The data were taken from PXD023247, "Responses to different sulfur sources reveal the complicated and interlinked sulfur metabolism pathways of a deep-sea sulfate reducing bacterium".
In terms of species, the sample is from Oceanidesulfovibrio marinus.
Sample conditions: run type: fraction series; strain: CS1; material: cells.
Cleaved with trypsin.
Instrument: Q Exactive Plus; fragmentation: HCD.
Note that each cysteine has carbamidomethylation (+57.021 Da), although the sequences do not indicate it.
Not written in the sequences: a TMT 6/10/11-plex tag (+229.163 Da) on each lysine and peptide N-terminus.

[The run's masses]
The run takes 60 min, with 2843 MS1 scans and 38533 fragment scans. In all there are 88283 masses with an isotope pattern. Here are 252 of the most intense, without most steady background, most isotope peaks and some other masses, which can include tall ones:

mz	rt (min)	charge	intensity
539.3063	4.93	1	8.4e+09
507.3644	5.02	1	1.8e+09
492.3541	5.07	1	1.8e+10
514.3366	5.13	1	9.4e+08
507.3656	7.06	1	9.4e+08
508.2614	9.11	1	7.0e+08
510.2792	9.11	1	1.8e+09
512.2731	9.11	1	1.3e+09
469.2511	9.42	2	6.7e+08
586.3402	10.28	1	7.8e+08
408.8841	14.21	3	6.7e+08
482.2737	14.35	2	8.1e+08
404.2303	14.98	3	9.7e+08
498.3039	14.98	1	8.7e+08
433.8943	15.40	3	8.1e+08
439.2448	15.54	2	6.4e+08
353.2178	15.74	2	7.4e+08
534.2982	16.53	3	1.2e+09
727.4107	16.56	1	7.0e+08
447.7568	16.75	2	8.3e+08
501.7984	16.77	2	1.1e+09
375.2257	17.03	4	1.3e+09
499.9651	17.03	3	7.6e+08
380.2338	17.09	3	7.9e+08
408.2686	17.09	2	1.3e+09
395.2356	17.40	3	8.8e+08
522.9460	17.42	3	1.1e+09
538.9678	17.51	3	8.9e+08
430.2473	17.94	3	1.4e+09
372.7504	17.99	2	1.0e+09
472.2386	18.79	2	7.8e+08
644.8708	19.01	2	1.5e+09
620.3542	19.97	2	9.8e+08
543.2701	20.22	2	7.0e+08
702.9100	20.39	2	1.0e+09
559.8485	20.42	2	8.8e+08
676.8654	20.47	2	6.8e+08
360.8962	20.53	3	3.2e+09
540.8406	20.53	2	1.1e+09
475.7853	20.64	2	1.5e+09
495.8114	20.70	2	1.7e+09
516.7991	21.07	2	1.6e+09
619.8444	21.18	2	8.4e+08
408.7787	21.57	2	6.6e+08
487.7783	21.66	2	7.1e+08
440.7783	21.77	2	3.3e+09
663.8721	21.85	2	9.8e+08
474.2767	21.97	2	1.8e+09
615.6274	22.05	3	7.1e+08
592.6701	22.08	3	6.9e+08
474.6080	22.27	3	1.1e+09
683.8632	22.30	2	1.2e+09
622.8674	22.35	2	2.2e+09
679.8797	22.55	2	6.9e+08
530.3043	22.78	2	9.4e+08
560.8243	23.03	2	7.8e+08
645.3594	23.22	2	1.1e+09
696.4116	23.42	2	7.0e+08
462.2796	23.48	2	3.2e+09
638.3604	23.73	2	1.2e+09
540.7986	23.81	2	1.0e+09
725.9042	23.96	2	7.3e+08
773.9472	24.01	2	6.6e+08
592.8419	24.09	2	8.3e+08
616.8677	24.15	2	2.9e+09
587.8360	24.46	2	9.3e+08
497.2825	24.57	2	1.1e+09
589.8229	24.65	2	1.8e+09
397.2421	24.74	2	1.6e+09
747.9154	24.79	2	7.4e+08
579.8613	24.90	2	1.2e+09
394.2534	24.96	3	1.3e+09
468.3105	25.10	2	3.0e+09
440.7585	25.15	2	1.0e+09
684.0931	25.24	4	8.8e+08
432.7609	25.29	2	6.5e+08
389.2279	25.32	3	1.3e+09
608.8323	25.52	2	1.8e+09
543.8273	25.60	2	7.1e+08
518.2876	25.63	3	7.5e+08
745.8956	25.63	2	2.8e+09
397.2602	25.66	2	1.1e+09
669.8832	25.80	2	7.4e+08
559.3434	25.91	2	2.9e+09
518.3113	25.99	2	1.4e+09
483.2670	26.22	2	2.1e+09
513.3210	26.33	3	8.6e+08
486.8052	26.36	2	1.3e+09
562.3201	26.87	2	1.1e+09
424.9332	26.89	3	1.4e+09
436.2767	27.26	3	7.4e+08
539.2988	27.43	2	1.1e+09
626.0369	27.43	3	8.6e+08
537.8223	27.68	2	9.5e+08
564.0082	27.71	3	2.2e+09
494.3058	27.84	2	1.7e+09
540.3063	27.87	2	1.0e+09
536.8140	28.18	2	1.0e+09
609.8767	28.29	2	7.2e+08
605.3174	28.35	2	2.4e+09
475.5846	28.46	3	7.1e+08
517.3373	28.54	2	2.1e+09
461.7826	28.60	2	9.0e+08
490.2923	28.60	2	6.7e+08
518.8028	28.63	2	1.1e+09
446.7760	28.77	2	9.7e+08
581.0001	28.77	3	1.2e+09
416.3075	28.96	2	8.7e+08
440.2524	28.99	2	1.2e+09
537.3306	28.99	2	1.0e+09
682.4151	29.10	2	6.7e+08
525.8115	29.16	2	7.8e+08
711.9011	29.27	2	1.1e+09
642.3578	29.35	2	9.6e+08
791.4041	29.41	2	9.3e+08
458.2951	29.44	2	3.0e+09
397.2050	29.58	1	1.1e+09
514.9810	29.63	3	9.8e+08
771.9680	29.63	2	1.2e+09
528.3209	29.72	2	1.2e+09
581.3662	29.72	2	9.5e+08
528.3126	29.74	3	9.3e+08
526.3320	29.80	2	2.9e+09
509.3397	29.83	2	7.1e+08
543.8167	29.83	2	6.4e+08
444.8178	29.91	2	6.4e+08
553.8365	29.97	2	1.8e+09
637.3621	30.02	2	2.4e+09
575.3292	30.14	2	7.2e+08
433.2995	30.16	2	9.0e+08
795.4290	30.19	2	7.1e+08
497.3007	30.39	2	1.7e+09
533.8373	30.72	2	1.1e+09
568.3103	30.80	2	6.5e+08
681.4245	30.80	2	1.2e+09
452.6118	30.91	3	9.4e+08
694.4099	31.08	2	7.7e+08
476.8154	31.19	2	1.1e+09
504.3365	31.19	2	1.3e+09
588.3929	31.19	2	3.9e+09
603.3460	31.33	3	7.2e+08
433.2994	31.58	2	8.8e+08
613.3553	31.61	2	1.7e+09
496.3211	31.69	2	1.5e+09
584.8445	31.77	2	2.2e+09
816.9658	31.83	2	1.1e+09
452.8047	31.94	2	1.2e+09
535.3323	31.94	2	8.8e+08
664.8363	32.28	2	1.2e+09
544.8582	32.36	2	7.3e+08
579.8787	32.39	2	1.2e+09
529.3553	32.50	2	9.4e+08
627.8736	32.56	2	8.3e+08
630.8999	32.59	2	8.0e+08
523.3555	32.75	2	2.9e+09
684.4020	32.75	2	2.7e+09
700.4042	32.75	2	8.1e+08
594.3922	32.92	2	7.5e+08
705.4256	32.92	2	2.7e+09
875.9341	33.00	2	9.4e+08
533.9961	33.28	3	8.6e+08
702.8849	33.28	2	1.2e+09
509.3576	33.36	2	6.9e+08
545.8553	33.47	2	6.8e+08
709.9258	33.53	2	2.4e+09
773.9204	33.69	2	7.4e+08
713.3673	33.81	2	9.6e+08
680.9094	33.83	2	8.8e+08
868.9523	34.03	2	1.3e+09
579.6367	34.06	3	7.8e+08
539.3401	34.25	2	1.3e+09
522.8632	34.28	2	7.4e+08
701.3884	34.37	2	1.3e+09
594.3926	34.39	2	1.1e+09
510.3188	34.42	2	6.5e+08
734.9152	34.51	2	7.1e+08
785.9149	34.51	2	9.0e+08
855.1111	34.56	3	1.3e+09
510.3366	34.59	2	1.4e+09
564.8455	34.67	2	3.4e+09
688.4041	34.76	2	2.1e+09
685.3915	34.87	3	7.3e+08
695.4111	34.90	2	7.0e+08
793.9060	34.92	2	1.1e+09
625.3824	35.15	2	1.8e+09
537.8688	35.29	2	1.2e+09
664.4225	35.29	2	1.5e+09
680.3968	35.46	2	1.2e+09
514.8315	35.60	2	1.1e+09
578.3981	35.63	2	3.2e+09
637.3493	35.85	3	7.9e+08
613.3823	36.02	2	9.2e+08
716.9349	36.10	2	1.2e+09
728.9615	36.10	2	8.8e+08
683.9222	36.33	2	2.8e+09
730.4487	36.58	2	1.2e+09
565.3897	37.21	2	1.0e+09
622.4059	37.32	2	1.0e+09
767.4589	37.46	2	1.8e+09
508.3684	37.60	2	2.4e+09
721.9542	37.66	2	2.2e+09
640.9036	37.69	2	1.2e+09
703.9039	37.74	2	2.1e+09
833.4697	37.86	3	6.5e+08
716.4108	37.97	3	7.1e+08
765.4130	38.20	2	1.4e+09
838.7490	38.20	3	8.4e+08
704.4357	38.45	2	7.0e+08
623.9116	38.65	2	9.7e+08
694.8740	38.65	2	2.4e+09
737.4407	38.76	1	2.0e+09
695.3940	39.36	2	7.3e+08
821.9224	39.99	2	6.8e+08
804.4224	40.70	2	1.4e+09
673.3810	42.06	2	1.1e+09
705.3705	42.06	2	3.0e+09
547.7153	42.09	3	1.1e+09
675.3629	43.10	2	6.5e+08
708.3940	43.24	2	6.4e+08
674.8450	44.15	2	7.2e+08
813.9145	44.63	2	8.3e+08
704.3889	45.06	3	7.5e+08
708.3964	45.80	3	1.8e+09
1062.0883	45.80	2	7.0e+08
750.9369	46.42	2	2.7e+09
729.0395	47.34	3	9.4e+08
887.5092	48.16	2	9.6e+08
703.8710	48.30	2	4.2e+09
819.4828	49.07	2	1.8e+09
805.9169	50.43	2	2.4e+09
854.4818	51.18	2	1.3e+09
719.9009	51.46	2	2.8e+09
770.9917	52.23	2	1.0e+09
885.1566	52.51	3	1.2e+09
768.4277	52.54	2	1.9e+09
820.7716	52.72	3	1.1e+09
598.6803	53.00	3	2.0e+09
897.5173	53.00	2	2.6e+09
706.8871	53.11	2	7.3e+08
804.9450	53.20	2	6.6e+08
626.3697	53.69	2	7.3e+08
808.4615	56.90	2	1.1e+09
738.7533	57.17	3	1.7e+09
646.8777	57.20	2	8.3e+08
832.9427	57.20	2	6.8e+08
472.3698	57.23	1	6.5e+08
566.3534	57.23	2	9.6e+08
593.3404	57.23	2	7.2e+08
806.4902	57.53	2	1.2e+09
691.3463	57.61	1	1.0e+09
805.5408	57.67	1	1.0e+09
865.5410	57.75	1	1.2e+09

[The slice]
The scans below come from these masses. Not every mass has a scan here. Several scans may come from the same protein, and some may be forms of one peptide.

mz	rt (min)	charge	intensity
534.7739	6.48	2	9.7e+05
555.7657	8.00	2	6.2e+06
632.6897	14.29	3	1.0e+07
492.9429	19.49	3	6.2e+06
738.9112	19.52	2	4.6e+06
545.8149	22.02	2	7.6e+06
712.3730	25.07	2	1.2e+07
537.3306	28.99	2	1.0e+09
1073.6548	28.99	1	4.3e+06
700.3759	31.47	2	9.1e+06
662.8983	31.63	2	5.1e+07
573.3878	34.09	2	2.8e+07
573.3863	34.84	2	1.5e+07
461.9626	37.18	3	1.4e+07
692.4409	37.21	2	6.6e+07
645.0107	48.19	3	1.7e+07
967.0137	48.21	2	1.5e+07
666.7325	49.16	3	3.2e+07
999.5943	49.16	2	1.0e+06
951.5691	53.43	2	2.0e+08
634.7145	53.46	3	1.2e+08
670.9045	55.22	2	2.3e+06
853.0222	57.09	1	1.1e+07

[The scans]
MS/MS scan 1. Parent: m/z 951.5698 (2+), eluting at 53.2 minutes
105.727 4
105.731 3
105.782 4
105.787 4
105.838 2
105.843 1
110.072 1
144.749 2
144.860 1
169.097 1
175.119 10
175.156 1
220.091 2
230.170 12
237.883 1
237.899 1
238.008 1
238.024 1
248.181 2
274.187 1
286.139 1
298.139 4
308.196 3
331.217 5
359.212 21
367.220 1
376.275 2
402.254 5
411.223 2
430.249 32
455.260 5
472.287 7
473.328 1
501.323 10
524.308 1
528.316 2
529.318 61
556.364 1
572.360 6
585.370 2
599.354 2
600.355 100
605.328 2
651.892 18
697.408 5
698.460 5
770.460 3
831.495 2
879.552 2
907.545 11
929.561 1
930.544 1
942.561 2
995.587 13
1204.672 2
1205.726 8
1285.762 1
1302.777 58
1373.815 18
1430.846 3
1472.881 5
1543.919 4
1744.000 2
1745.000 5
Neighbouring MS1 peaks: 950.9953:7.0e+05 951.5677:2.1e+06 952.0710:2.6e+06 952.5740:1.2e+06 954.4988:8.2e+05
Labelled peaks:
169.10,internal AP
175.12,y1
230.17,tag ion
274.19,y2
298.14,internal PAE
308.20,internal PPI
331.22,a1
359.21,b1
402.25,a2
411.22,internal IPAE
430.25,b2
455.26,y4-NH3
472.29,y4
501.32,a3
524.31,internal PAELL
529.32,b3
572.36,a4
585.37,y5
600.36,b4
605.33,internal PPIPAE
651.89,y12 2+
697.41,b5
698.46,y6
879.55,a7
907.55,b7
942.56,precursor-H2O 2+
995.59,y9
1204.67,b10
1205.73,y11
1285.76,y12-NH3
1302.78,y12
1373.82,y13
1430.85,b12
1472.88,y14
1543.92,y15
ID: EAVAPPIPAELLPTVR
Confidence in the match: 0.99
From: HPF/RaiA family ribosome-associated protein (DQK91_18340, A0A6P1ZBH0)

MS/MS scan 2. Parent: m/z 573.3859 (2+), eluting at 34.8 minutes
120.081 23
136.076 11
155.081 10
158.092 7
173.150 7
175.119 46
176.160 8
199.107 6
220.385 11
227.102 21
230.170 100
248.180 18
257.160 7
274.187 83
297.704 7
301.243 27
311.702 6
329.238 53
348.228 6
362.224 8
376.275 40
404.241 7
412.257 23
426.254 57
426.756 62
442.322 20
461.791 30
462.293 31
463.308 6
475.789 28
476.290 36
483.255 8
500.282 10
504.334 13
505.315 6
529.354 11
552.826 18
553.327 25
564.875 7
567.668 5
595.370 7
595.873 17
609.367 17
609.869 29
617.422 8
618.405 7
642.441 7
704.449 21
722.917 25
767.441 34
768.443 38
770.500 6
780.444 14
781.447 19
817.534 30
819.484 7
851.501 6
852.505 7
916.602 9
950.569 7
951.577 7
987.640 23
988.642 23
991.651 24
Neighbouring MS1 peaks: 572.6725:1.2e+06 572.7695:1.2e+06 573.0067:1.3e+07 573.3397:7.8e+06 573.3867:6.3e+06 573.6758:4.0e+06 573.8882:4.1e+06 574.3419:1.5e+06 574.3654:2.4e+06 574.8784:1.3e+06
Labelled peaks:
230.17,tag ion
301.24,a1
329.24,b1
376.28,y1
442.32,b2
529.35,b3
564.88,precursor-NH3 2+
617.42,y4
704.45,y5
770.50,b6
817.53,y6
ID: VLSAAVK
Confidence in the match: 0.95
From: Multidrug efflux pump subunit AcrB (DQK91_10065, A0A6P1ZGU5)

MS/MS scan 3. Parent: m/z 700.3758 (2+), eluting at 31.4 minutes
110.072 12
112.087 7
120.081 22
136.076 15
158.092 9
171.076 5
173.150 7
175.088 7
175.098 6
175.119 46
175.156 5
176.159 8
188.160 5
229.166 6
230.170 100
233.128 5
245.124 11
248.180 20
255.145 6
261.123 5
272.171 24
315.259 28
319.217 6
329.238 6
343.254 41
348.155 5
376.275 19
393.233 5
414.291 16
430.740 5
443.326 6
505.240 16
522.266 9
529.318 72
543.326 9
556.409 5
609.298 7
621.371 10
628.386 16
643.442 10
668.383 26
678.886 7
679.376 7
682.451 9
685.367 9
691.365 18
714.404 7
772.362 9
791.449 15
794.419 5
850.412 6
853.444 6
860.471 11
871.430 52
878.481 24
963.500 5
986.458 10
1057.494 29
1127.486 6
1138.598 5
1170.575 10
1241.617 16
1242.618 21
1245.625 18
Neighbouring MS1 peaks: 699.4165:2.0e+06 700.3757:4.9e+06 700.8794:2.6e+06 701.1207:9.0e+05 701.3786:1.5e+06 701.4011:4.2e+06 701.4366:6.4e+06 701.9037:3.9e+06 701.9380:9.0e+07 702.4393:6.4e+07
Labelled peaks:
112.09,imm(R-NH3)
136.08,imm(Y)
158.09,y1-NH3
175.12,y1
230.17,tag ion
233.13,internal PY-CO
245.12,y2-NH3
261.12,internal PY
315.26,a1
343.25,b1
348.16,internal YSP
414.29,b2
505.24,y4-NH3
522.27,y4
529.32,b3
609.30,y5
628.39,b4
691.37,precursor-H2O 2+
772.36,y6
791.45,b5
860.47,b6-H2O
871.43,y7
878.48,b6
986.46,y8
1057.49,y9
1138.60,b8
ID: IADVYSPYSR
Confidence in the match: 0.99
From: Glycosyltransferase family 4 protein (E8L03_13000, A0ABX6NGP7)

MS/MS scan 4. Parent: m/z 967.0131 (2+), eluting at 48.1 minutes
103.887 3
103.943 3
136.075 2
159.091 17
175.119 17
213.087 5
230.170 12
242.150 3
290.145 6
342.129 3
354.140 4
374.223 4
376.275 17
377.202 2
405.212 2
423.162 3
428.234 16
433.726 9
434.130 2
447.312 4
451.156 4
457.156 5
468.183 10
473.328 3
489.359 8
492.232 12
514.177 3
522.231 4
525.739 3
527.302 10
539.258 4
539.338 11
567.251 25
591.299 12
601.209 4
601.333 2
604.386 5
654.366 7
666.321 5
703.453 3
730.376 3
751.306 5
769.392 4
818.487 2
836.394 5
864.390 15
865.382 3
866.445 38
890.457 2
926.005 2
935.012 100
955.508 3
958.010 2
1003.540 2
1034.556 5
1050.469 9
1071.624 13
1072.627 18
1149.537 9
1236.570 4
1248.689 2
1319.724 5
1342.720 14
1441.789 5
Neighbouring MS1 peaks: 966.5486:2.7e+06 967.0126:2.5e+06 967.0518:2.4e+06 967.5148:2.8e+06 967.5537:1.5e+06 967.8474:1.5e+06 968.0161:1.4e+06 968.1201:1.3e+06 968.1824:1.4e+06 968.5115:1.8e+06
Labelled peaks:
175.12,y1
230.17,tag ion
290.15,y2
377.20,b1
428.23,b2-CH4SO
492.23,b2
527.30,b3-CH4SO
591.30,b3
890.46,y8
935.01,precursor-CH4SO 2+
958.01,precursor-H2O 2+
1003.54,y9
1342.72,y12
1441.79,y13
ID: M[+15.9949]DVPIEISITGIEDR
Confidence in the match: 0.90
From: HPF/RaiA family ribosome-associated protein (DQK91_18340, A0A6P1ZBH0)

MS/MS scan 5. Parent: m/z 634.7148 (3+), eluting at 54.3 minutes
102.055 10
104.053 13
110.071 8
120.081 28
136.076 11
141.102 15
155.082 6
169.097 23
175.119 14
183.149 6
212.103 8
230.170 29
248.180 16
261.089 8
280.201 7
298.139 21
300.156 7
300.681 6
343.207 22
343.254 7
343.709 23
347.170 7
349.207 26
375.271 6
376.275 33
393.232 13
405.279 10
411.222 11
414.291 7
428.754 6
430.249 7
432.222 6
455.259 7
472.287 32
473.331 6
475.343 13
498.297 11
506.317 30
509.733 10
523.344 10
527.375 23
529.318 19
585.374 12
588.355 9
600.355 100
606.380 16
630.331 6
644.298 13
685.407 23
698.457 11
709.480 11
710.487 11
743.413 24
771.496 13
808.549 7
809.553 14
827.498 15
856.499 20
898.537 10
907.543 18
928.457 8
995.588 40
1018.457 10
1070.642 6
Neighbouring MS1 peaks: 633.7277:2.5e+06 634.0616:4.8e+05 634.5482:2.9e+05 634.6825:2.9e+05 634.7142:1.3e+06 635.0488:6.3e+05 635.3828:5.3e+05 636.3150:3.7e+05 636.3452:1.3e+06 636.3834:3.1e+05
Same neutral mass as scan 1, at another charge. Shared peaks include that scan's b3, b4, b7, y1, y4, y5, y6 and y9.
Labelled peaks:
102.06,imm(E)
175.12,y1
230.17,tag ion
298.14,internal PAE
411.22,internal IPAE
430.25,b2
455.26,y4-NH3
472.29,y4
498.30,y9 2+
529.32,b3
585.37,y5
600.36,b4
698.46,y6
827.50,y7
898.54,y8
907.54,b7
995.59,y9
ID: EAVAPPIPAELLPTVR
Confidence in the match: 0.99
From: HPF/RaiA family ribosome-associated protein (DQK91_18340, A0A6P1ZBH0)
Probably mixed in: ALIPFLPGGYPDQER, charge 3, m/z 634.69; its peaks: b2 414.29, y3 432.22, b3 527.38, y5 644.30, b5 771.50, y9 1018.46

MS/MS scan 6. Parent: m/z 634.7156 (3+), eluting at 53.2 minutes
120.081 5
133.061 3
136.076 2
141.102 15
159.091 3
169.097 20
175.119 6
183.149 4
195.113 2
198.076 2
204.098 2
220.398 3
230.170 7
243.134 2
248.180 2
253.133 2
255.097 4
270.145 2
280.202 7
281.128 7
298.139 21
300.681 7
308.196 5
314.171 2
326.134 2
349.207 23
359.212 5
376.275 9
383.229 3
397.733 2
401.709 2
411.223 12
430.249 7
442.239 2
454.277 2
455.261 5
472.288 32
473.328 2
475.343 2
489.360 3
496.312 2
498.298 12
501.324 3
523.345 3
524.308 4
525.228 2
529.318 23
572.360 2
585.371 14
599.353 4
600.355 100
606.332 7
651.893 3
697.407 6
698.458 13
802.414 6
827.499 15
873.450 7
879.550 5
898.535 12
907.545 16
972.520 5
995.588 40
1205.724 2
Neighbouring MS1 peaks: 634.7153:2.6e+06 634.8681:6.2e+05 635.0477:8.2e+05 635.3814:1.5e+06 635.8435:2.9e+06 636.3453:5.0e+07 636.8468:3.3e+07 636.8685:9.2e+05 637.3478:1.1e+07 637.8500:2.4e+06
The same neutral mass as scan 1, in a different charge state and at about the same time. The peaks in common include that scan's b7, y1, y4, y5, y6, y9, y11 and y12 2+.
Labelled peaks:
141.10,internal AP-CO
169.10,internal AP
175.12,y1
195.11,internal PP
230.17,tag ion
243.13,internal EL
298.14,internal PAE
308.20,internal PPI
314.17,internal AEL
359.21,b1
411.22,internal IPAE
430.25,b2
454.28,y4-H2O
455.26,y4-NH3
472.29,y4
498.30,y9 2+
501.32,a3
524.31,internal PAELL
529.32,b3
572.36,a4
585.37,y5
600.36,b4
651.89,y12 2+
697.41,b5
698.46,y6
827.50,y7
879.55,a7
898.54,y8
907.55,b7
995.59,y9
1205.72,y11
ID: EAVAPPIPAELLPTVR
Confidence in the match: 0.99
From: HPF/RaiA family ribosome-associated protein (DQK91_18340, A0A6P1ZBH0)

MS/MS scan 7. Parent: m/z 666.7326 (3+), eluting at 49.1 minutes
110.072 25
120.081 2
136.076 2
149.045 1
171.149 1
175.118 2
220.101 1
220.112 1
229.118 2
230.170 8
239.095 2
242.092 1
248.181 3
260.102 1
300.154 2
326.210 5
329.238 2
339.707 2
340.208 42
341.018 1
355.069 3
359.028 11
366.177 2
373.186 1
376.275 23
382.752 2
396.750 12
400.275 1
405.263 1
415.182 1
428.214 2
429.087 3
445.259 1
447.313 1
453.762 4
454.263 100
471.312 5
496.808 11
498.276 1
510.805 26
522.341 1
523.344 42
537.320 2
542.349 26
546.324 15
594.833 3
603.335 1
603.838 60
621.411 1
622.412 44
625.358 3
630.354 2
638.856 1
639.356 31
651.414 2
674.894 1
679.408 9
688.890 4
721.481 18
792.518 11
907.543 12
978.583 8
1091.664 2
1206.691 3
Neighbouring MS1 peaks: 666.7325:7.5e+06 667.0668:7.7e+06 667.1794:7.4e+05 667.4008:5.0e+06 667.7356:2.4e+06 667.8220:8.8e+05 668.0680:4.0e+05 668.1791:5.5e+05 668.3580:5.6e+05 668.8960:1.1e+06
Labelled peaks:
110.07,imm(H)
120.08,imm(F)
229.12,internal LD
230.17,tag ion
300.15,internal DLA
329.24,b1
340.21,b5 2+
366.18,internal HLD
376.28,y1
396.75,b6 2+
400.28,b2
415.18,internal DLAD
445.26,b7-H2O 2+
454.26,b7 2+
471.31,b3
510.81,b8 2+
523.34,y2
537.32,b9-H2O 2+
542.35,b4
546.32,b9 2+
594.83,b10-H2O 2+
603.84,b10 2+
622.41,y3
630.35,b11-H2O 2+
639.36,b11 2+
651.41,a5
679.41,b5
688.89,b12 2+
721.48,y4
792.52,y5
907.54,y6
978.58,y7
1091.66,y8
ID: VAAAHLDLADAVVFK
Confidence in the match: 0.99
From: Glycosyltransferase family 4 protein (E8L03_13000, A0ABX6NGP7)

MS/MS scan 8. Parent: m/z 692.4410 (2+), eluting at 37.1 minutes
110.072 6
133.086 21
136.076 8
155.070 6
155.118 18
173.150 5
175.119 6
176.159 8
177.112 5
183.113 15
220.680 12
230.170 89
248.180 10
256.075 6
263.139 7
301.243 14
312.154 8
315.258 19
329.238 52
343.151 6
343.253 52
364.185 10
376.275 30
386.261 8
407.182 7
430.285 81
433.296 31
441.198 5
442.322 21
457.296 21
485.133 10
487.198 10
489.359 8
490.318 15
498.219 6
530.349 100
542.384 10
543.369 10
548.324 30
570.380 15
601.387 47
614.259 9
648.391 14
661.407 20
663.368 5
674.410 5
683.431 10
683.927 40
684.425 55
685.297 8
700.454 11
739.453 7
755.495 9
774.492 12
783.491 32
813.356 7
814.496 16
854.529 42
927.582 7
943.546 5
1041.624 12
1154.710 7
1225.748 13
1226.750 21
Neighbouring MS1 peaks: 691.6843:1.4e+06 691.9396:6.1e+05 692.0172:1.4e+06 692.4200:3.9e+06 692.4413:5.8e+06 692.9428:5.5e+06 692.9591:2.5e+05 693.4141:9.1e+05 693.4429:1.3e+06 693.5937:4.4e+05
Labelled peaks:
230.17,tag ion
315.26,a1
343.25,b1
376.28,y1
433.30,y2
457.30,b2
530.35,y3
542.38,a3
570.38,b3
601.39,y4
683.43,precursor-H2O 2+
683.93,precursor-NH3 2+
684.43,b4
700.45,y5
755.50,a5
783.49,b5
814.50,y6
854.53,b6
927.58,y7
1041.62,y8
ID: LNLNVAPGK
Confidence in the match: 0.99
From: HPF/RaiA family ribosome-associated protein (DQK91_18340, A0A6P1ZBH0)

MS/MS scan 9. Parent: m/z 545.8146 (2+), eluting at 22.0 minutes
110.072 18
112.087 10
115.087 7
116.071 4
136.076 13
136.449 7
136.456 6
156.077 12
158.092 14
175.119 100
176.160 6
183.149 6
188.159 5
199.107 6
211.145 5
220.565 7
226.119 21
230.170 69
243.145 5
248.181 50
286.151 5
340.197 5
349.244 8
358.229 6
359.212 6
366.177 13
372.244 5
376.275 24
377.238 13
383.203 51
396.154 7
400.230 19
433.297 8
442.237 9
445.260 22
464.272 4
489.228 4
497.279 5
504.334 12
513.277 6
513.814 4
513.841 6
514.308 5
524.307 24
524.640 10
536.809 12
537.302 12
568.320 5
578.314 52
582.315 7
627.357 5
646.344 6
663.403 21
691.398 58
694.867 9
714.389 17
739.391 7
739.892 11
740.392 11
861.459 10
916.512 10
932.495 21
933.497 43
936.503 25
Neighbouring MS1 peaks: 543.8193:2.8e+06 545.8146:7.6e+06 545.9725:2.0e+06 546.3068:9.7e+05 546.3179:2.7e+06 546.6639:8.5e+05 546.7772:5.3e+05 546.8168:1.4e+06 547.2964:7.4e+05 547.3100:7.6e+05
Labelled peaks:
112.09,imm(R-NH3)
158.09,y1-NH3
175.12,y1
230.17,tag ion
286.15,y2-NH3
349.24,a1
377.24,b1
383.20,y3-NH3
400.23,y3
464.27,b2
536.81,precursor-H2O 2+
537.30,precursor-NH3 2+
578.31,b3
627.36,y5
663.40,a4
691.40,b4
714.39,y6
916.51,b6
ID: FSNIPQR
Confidence in the match: 0.98
From: Multidrug efflux pump subunit AcrB (DQK91_10065, A0A6P1ZGU5)

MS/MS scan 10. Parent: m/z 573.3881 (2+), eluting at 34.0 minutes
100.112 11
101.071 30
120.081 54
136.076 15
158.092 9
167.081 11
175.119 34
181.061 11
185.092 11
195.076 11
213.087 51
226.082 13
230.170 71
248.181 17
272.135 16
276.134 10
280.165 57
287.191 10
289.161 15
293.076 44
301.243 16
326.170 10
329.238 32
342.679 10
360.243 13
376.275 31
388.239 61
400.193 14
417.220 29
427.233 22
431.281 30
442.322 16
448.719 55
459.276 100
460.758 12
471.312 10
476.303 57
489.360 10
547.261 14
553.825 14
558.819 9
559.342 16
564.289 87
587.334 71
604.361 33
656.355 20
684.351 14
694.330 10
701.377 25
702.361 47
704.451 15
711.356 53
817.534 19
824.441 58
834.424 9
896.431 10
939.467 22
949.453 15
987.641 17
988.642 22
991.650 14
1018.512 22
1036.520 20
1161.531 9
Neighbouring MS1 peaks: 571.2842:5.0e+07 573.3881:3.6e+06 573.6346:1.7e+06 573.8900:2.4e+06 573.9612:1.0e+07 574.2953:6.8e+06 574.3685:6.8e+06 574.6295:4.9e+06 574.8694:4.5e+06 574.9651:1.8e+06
The same precursor as scan 2. Shared peaks include scan 2's b1, b2, y1, y5 and y6.
Labelled peaks:
230.17,tag ion
301.24,a1
329.24,b1
376.28,y1
442.32,b2
704.45,y5
817.53,y6
ID: VLSAAVK
Confidence in the match: 0.90
From: Multidrug efflux pump subunit AcrB (DQK91_10065, A0A6P1ZGU5)

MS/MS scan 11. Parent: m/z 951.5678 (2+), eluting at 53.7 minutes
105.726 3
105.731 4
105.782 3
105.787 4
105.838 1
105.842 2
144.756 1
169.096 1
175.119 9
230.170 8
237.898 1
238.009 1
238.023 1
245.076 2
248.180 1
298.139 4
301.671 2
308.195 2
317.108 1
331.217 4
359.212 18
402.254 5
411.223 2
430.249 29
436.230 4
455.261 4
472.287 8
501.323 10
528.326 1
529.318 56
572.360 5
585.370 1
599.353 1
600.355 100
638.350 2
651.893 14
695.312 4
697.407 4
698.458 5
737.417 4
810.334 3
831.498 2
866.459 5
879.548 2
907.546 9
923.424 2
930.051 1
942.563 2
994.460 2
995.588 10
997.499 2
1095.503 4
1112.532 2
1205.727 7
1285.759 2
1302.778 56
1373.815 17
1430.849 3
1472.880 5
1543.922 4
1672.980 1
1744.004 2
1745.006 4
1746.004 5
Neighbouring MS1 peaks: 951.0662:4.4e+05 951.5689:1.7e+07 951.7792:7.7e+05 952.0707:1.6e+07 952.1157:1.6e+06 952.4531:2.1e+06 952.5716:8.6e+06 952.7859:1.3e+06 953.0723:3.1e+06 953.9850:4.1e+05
Same neutral mass as scan 5, at another charge. The peaks in common include that scan's b3, b4, b7, y1, y4, y5, y6 and y9.
Labelled peaks:
169.10,internal AP
175.12,y1
230.17,tag ion
298.14,internal PAE
308.20,internal PPI
331.22,a1
359.21,b1
402.25,a2
411.22,internal IPAE
430.25,b2
455.26,y4-NH3
472.29,y4
501.32,a3
529.32,b3
572.36,a4
585.37,y5
600.36,b4
651.89,y12 2+
697.41,b5
698.46,y6
879.55,a7
907.55,b7
942.56,precursor-H2O 2+
995.59,y9
1205.73,y11
1285.76,y12-NH3
1302.78,y12
1373.82,y13
1430.85,b12
1472.88,y14
1543.92,y15
ID: EAVAPPIPAELLPTVR
Confidence in the match: 0.99
From: HPF/RaiA family ribosome-associated protein (DQK91_18340, A0A6P1ZBH0)

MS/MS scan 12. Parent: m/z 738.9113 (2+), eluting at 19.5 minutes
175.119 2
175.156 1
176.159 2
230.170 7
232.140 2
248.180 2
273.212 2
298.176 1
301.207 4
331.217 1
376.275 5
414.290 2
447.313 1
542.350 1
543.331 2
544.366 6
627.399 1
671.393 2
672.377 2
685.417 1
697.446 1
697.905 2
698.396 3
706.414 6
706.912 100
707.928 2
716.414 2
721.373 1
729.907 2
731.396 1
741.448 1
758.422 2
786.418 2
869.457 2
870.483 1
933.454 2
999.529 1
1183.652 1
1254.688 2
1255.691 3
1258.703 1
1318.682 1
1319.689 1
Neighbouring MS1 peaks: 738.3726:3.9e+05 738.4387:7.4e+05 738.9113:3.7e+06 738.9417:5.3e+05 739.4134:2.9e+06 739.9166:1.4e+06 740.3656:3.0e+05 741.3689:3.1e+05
Labelled peaks:
230.17,tag ion
273.21,a1
301.21,b1
376.28,y1
414.29,b2
447.31,y2
543.33,b3
544.37,y3
627.40,y4-CH4SO
672.38,b4
706.91,precursor-CH4SO 2+
729.91,precursor-H2O 2+
741.45,y5-CH4SO
758.42,a5
786.42,b5
869.46,b6-CH4SO
870.48,y6-CH4SO
933.45,b6
999.53,y7-CH4SO
ID: ALEENM[+15.9949]PAK
Confidence in the match: 0.99
From: Pyruvate ferredoxin oxidoreductase (E8L03_02030, A0ABX6NDV6)

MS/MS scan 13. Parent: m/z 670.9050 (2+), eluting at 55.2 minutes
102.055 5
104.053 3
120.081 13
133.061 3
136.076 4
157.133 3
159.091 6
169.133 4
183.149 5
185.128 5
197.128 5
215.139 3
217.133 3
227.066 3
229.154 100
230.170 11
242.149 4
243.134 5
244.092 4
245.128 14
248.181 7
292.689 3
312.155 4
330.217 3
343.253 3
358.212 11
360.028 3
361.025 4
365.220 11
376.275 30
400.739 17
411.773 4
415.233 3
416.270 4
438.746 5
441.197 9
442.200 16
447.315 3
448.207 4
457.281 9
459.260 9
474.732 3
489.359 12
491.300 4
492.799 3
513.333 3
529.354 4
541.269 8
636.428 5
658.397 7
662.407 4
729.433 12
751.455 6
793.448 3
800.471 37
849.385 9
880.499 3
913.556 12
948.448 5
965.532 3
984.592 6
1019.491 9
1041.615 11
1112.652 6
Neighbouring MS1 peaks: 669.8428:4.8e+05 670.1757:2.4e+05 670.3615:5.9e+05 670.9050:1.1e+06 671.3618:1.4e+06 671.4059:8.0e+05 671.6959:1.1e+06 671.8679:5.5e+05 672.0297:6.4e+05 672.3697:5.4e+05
Labelled peaks:
102.06,imm(E)
229.15,y2
230.17,tag ion
242.15,internal IAG
416.27,b2
529.35,b3
658.40,b4
729.43,b5
800.47,b6
913.56,b7
984.59,b8
1041.62,b9
1112.65,b10
ID: SVIEAAIAGAPL
Confidence in the match: 0.99
From: Glycosyltransferase family 4 protein (E8L03_13000, A0ABX6NGP7)

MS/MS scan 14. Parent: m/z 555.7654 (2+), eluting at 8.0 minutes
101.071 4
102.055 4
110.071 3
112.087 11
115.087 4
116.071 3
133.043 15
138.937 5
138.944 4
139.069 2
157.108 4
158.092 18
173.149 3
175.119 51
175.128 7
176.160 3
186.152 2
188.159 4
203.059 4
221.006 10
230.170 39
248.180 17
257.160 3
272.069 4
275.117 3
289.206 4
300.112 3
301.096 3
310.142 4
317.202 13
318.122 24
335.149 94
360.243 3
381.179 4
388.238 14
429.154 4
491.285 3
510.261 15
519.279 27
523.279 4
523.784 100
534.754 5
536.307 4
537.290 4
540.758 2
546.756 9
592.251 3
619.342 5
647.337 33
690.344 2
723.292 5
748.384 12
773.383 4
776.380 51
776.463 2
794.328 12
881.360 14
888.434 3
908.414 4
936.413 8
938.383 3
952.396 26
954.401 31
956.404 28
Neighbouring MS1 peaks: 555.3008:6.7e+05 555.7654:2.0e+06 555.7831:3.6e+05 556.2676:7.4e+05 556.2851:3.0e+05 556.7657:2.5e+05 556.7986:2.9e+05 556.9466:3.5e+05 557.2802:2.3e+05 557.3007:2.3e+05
Labelled peaks:
101.07,imm(Q)
102.06,imm(E)
112.09,imm(R-NH3)
133.04,imm(C(cam))
157.11,y1-H2O
158.09,y1-NH3
175.12,y1
230.17,tag ion
289.21,a1
317.20,b1
318.12,y2-NH3
335.15,y2
360.24,a2
388.24,b2
491.29,a3
519.28,b3
546.76,precursor-H2O 2+
592.25,y4
619.34,a4
647.34,b4
723.29,y5
748.38,a5
776.38,b5
794.33,y6
908.41,a6
936.41,b6
ID: SAMQECR
Confidence in the match: 0.99
From: Glycosyltransferase family 4 protein (E8L03_13000, A0ABX6NGP7)

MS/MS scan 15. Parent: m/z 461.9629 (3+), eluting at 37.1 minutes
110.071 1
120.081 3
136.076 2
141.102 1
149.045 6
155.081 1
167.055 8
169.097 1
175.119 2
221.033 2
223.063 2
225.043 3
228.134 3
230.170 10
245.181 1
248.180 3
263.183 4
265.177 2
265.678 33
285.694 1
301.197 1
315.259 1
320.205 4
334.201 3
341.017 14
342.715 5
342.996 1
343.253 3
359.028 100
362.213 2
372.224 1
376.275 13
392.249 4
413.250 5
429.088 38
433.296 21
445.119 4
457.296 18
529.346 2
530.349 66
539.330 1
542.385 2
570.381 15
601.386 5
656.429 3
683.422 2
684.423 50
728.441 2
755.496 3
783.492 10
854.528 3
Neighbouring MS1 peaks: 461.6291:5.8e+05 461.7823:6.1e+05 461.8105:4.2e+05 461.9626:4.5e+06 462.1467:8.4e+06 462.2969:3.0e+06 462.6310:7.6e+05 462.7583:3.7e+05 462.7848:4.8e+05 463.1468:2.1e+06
Same neutral mass as scan 8, in a different charge state and at about the same time. Shared peaks include that scan's b3, b4, b5, b6, y1, y2, y3 and y4.
Labelled peaks:
141.10,internal AP-CO
155.08,internal PG
169.10,internal AP
228.13,internal NL
230.17,tag ion
265.68,y3 2+
301.20,y4 2+
315.26,a1
343.25,b1
376.28,y1
433.30,y2
457.30,b2
530.35,y3
542.39,a3
570.38,b3
601.39,y4
656.43,a4
683.42,y5-NH3
684.42,b4
755.50,a5
783.49,b5
854.53,b6
ID: LNLNVAPGK
Confidence in the match: 0.99
From: HPF/RaiA family ribosome-associated protein (DQK91_18340, A0A6P1ZBH0)

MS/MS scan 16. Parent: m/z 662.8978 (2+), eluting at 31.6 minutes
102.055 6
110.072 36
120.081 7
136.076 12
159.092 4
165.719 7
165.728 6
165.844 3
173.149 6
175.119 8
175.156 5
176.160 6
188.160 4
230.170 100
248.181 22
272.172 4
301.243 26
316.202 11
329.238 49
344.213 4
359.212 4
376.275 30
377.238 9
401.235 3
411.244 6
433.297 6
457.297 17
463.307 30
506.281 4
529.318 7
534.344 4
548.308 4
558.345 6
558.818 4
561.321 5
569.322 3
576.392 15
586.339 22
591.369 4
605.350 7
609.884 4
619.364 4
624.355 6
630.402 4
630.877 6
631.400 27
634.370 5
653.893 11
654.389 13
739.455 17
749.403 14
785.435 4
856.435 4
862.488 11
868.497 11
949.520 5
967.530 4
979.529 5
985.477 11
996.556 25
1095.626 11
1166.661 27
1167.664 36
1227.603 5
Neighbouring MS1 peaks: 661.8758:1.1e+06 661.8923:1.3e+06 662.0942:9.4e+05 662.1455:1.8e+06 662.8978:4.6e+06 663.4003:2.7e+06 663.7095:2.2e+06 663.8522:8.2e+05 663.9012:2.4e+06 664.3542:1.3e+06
Labelled peaks:
102.06,imm(E)
136.08,imm(Y)
230.17,tag ion
301.24,a1
329.24,b1
376.28,y1
457.30,b2
463.31,y2
558.35,a3
576.39,y3
586.34,b3
653.89,precursor-H2O 2+
654.39,precursor-NH3 2+
739.46,y4
749.40,b4
862.49,b5
868.50,y5
949.52,b6
979.53,y6-NH3
996.56,y6
ID: VQEYLSK
Confidence in the match: 0.99
From: YbaK/EbsC family protein (E8L03_10105, A0ABX6NF61)

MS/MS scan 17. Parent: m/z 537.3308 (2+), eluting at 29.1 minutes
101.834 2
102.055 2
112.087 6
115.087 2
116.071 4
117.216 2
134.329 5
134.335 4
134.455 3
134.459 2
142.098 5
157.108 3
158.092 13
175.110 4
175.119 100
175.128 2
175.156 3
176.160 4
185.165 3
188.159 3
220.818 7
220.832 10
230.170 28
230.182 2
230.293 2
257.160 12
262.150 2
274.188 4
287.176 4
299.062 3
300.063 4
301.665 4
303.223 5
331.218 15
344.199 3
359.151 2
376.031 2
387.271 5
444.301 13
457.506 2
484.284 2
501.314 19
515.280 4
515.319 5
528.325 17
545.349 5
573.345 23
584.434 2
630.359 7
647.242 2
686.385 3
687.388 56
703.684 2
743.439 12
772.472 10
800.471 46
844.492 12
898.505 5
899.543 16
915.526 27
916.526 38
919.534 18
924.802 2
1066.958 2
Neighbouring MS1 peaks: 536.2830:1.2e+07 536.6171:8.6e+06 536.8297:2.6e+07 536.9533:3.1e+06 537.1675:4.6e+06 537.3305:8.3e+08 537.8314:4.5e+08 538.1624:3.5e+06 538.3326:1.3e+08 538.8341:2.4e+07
Labelled peaks:
102.06,imm(E)
112.09,imm(R-NH3)
157.11,y1-H2O
158.09,y1-NH3
175.12,y1
230.17,tag ion
257.16,y2-NH3
274.19,y2
303.22,a1
331.22,b1
387.27,y3
444.30,b2
484.28,y4-NH3
501.31,y4
528.33,precursor-H2O 2+
545.35,a3
573.35,b3
630.36,y5
687.39,b4
743.44,y6
772.47,a5
800.47,b5
899.54,b6
ID: TIENLVR
Confidence in the match: 0.99
From: HPF/RaiA family ribosome-associated protein (DQK91_18340, A0A6P1ZBH0)

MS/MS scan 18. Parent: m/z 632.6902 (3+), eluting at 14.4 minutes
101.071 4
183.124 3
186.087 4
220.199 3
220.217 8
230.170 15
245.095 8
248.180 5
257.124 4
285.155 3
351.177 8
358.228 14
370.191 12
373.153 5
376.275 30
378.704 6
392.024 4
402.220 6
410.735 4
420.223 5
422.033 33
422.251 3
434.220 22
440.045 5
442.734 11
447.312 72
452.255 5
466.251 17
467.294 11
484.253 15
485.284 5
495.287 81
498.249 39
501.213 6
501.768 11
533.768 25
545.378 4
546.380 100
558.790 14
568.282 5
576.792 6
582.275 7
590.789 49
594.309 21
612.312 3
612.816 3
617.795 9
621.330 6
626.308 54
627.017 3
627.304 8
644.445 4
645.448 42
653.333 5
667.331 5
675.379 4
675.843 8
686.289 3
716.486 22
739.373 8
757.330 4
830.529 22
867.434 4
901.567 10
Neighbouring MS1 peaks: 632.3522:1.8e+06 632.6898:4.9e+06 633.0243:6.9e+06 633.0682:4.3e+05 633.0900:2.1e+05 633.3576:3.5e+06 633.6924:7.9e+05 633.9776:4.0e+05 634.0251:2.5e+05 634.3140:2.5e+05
Labelled peaks:
101.07,imm(Q)
186.09,internal AN
230.17,tag ion
245.10,internal PM[+15.9949]
257.12,internal QQ
285.16,internal NAV
358.23,b1
370.19,b4 2+
373.15,internal PM[+15.9949]Q
376.28,y1
434.22,b5 2+
447.31,y2
467.29,a2
495.29,b2
498.25,b6 2+
501.21,internal PM[+15.9949]QQ
533.77,b7 2+
546.38,y3
582.28,b8-NH3 2+
590.79,b8 2+
617.80,b9-NH3 2+
626.31,b9 2+
627.02,precursor-NH3 3+
645.45,y4
667.33,b10-NH3 2+
675.38,b4-CH4SO
675.84,b10 2+
686.29,internal PM[+15.9949]QQAN
716.49,y5
739.37,b4
830.53,y6
867.43,b5
901.57,y7
ID: QHPM[+15.9949]QQANAVVAK
Confidence in the match: 0.99
From: HPF/RaiA family ribosome-associated protein (DQK91_18340, A0A6P1ZBH0)

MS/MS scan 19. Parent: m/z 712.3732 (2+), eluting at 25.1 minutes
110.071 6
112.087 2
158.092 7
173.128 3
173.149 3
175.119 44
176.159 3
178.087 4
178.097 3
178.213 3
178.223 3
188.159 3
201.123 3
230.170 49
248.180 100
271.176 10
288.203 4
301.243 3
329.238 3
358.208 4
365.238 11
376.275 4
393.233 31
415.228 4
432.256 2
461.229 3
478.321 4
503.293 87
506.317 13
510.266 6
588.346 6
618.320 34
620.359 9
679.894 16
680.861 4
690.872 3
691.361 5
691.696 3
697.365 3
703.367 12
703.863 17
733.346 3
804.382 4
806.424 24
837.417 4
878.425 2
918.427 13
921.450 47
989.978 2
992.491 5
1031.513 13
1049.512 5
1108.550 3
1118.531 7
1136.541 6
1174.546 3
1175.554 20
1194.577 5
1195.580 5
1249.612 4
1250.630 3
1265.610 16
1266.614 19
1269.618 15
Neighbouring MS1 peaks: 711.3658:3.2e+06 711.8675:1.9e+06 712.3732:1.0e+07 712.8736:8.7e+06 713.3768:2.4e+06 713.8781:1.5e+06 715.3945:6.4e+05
Labelled peaks:
112.09,imm(R-NH3)
158.09,y1-NH3
173.13,internal SI-CO
175.12,y1
201.12,internal SI
230.17,tag ion
271.18,y2-NH3
288.20,y2
358.21,y3-NH3
365.24,a1
393.23,b1
415.23,y4-NH3
432.26,y4
478.32,a2
503.29,y5
506.32,b2
618.32,y6
620.36,b3
703.37,precursor-H2O 2+
703.86,precursor-NH3 2+
733.35,y7
804.38,y8
806.42,b5
918.43,y9
921.45,b6
992.49,b7
1031.51,y10
1049.51,b8
1108.55,a9
1118.53,b9-H2O
1136.54,b9
ID: YLNADDAGSIR
Confidence in the match: 0.99
From: Glycosyltransferase family 4 protein (E8L03_13000, A0ABX6NGP7)

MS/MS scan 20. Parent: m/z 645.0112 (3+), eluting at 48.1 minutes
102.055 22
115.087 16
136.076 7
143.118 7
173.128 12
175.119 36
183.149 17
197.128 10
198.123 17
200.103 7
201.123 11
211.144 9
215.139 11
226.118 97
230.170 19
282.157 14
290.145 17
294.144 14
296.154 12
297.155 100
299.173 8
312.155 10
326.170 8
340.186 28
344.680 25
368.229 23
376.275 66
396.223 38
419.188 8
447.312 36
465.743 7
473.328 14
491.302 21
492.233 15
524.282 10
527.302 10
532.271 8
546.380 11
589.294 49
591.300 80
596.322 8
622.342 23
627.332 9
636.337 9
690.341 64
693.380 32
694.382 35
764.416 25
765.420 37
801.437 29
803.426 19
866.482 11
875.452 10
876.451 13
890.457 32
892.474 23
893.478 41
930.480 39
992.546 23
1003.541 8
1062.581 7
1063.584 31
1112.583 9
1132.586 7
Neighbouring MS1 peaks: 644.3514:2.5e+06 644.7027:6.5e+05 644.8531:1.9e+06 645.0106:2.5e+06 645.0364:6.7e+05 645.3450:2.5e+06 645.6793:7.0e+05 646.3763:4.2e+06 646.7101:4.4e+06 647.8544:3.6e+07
Same neutral mass as scan 4, in a different charge state and at about the same time. Shared peaks include scan 4's b2, b3, y1, y2, y8 and y9.
Labelled peaks:
102.06,imm(E)
175.12,y1
230.17,tag ion
290.15,y2
312.16,internal DVP
340.19,internal PIE
419.19,y3
492.23,b2
527.30,b3-CH4SO
532.27,y4
589.29,y5
591.30,b3
690.34,y6
801.44,b5
803.43,y7
866.48,b6-CH4SO
890.46,y8
930.48,b6
1003.54,y9
1112.58,b8-H2O
1132.59,y10
ID: M[+15.9949]DVPIEISITGIEDR
Confidence in the match: 0.99
From: HPF/RaiA family ribosome-associated protein (DQK91_18340, A0A6P1ZBH0)

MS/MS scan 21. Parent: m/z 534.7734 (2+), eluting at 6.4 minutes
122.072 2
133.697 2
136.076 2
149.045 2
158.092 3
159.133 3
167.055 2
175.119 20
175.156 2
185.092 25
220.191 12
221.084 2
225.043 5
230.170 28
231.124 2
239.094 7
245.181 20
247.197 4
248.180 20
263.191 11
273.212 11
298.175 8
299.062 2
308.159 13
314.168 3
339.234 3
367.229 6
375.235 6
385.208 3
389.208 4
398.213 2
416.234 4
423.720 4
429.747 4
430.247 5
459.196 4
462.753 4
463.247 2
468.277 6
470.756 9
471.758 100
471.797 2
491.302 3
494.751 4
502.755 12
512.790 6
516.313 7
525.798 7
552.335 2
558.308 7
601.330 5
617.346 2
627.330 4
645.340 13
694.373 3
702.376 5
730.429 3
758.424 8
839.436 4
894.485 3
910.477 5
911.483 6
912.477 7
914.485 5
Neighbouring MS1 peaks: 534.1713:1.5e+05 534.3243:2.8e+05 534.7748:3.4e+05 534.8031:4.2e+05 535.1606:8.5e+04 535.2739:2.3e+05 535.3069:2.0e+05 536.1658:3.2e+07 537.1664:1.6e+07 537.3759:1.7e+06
Labelled peaks: nothing assigned
ID: no reliable match
Some peaks fit a peptide that may have been co-isolated: HTPETVR, charge 2, m/z 534.80; its peaks: y1 175.12, y3 375.24, b2 468.28, y5 601.33, b4 694.37, y6 702.38, b6 894.49

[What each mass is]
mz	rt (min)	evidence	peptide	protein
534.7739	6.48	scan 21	unlabelled	-
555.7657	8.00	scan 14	SAMQECR	Glycosyltransferase family 4 protein (A0ABX6NGP7)
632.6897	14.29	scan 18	QHPM[+15.9949]QQANAVVAK	HPF/RaiA family ribosome-associated protein (A0A6P1ZBH0)
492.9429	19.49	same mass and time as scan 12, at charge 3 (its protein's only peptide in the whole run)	ALEENM[+15.9949]PAK	Pyruvate ferredoxin oxidoreductase (A0ABX6NDV6) (rests on one peptide)
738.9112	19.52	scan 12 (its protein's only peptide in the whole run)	ALEENM[+15.9949]PAK	Pyruvate ferredoxin oxidoreductase (A0ABX6NDV6) (rests on one peptide)
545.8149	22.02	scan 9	FSNIPQR	Multidrug efflux pump subunit AcrB (A0A6P1ZGU5)
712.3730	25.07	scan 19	YLNADDAGSIR	Glycosyltransferase family 4 protein (A0ABX6NGP7)
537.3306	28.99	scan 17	TIENLVR	HPF/RaiA family ribosome-associated protein (A0A6P1ZBH0)
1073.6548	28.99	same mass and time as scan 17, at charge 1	TIENLVR	HPF/RaiA family ribosome-associated protein (A0A6P1ZBH0)
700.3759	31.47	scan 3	IADVYSPYSR	Glycosyltransferase family 4 protein (A0ABX6NGP7)
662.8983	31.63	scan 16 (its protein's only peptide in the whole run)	VQEYLSK	YbaK/EbsC family protein (A0ABX6NF61) (rests on one peptide)
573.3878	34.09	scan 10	VLSAAVK	Multidrug efflux pump subunit AcrB (A0A6P1ZGU5)
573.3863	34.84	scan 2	VLSAAVK	Multidrug efflux pump subunit AcrB (A0A6P1ZGU5)
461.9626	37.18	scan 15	LNLNVAPGK	HPF/RaiA family ribosome-associated protein (A0A6P1ZBH0)
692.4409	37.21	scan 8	LNLNVAPGK	HPF/RaiA family ribosome-associated protein (A0A6P1ZBH0)
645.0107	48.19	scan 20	M[+15.9949]DVPIEISITGIEDR	HPF/RaiA family ribosome-associated protein (A0A6P1ZBH0)
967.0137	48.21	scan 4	M[+15.9949]DVPIEISITGIEDR	HPF/RaiA family ribosome-associated protein (A0A6P1ZBH0)
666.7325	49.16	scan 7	VAAAHLDLADAVVFK	Glycosyltransferase family 4 protein (A0ABX6NGP7)
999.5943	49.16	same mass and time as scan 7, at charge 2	VAAAHLDLADAVVFK	Glycosyltransferase family 4 protein (A0ABX6NGP7)
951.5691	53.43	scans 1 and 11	EAVAPPIPAELLPTVR	HPF/RaiA family ribosome-associated protein (A0A6P1ZBH0)
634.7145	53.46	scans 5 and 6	EAVAPPIPAELLPTVR	HPF/RaiA family ribosome-associated protein (A0A6P1ZBH0)
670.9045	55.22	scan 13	SVIEAAIAGAPL	Glycosyltransferase family 4 protein (A0ABX6NGP7)
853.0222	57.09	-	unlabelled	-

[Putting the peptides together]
- Scans 1, 4, 5, 6, 8, 11, 15, 17, 18 and 20: 5 peptides of HPF/RaiA family ribosome-associated protein (DQK91_18340, A0A6P1ZBH0). These scans cover residues 1-15, 18-24, 61-69, 76-91 and 114-126 of its 189 residues.
- Scans 2, 9 and 10: 2 peptides of Multidrug efflux pump subunit AcrB (DQK91_10065, A0A6P1ZGU5). These scans cover residues 827-833 and 836-842 of its 1047 residues.
- Scans 3, 7, 13, 14 and 19: 5 peptides of Glycosyltransferase family 4 protein (E8L03_13000, A0ABX6NGP7). These scans cover residues 39-48, 98-112, 225-231, 244-255 and 273-283 of its 326 residues.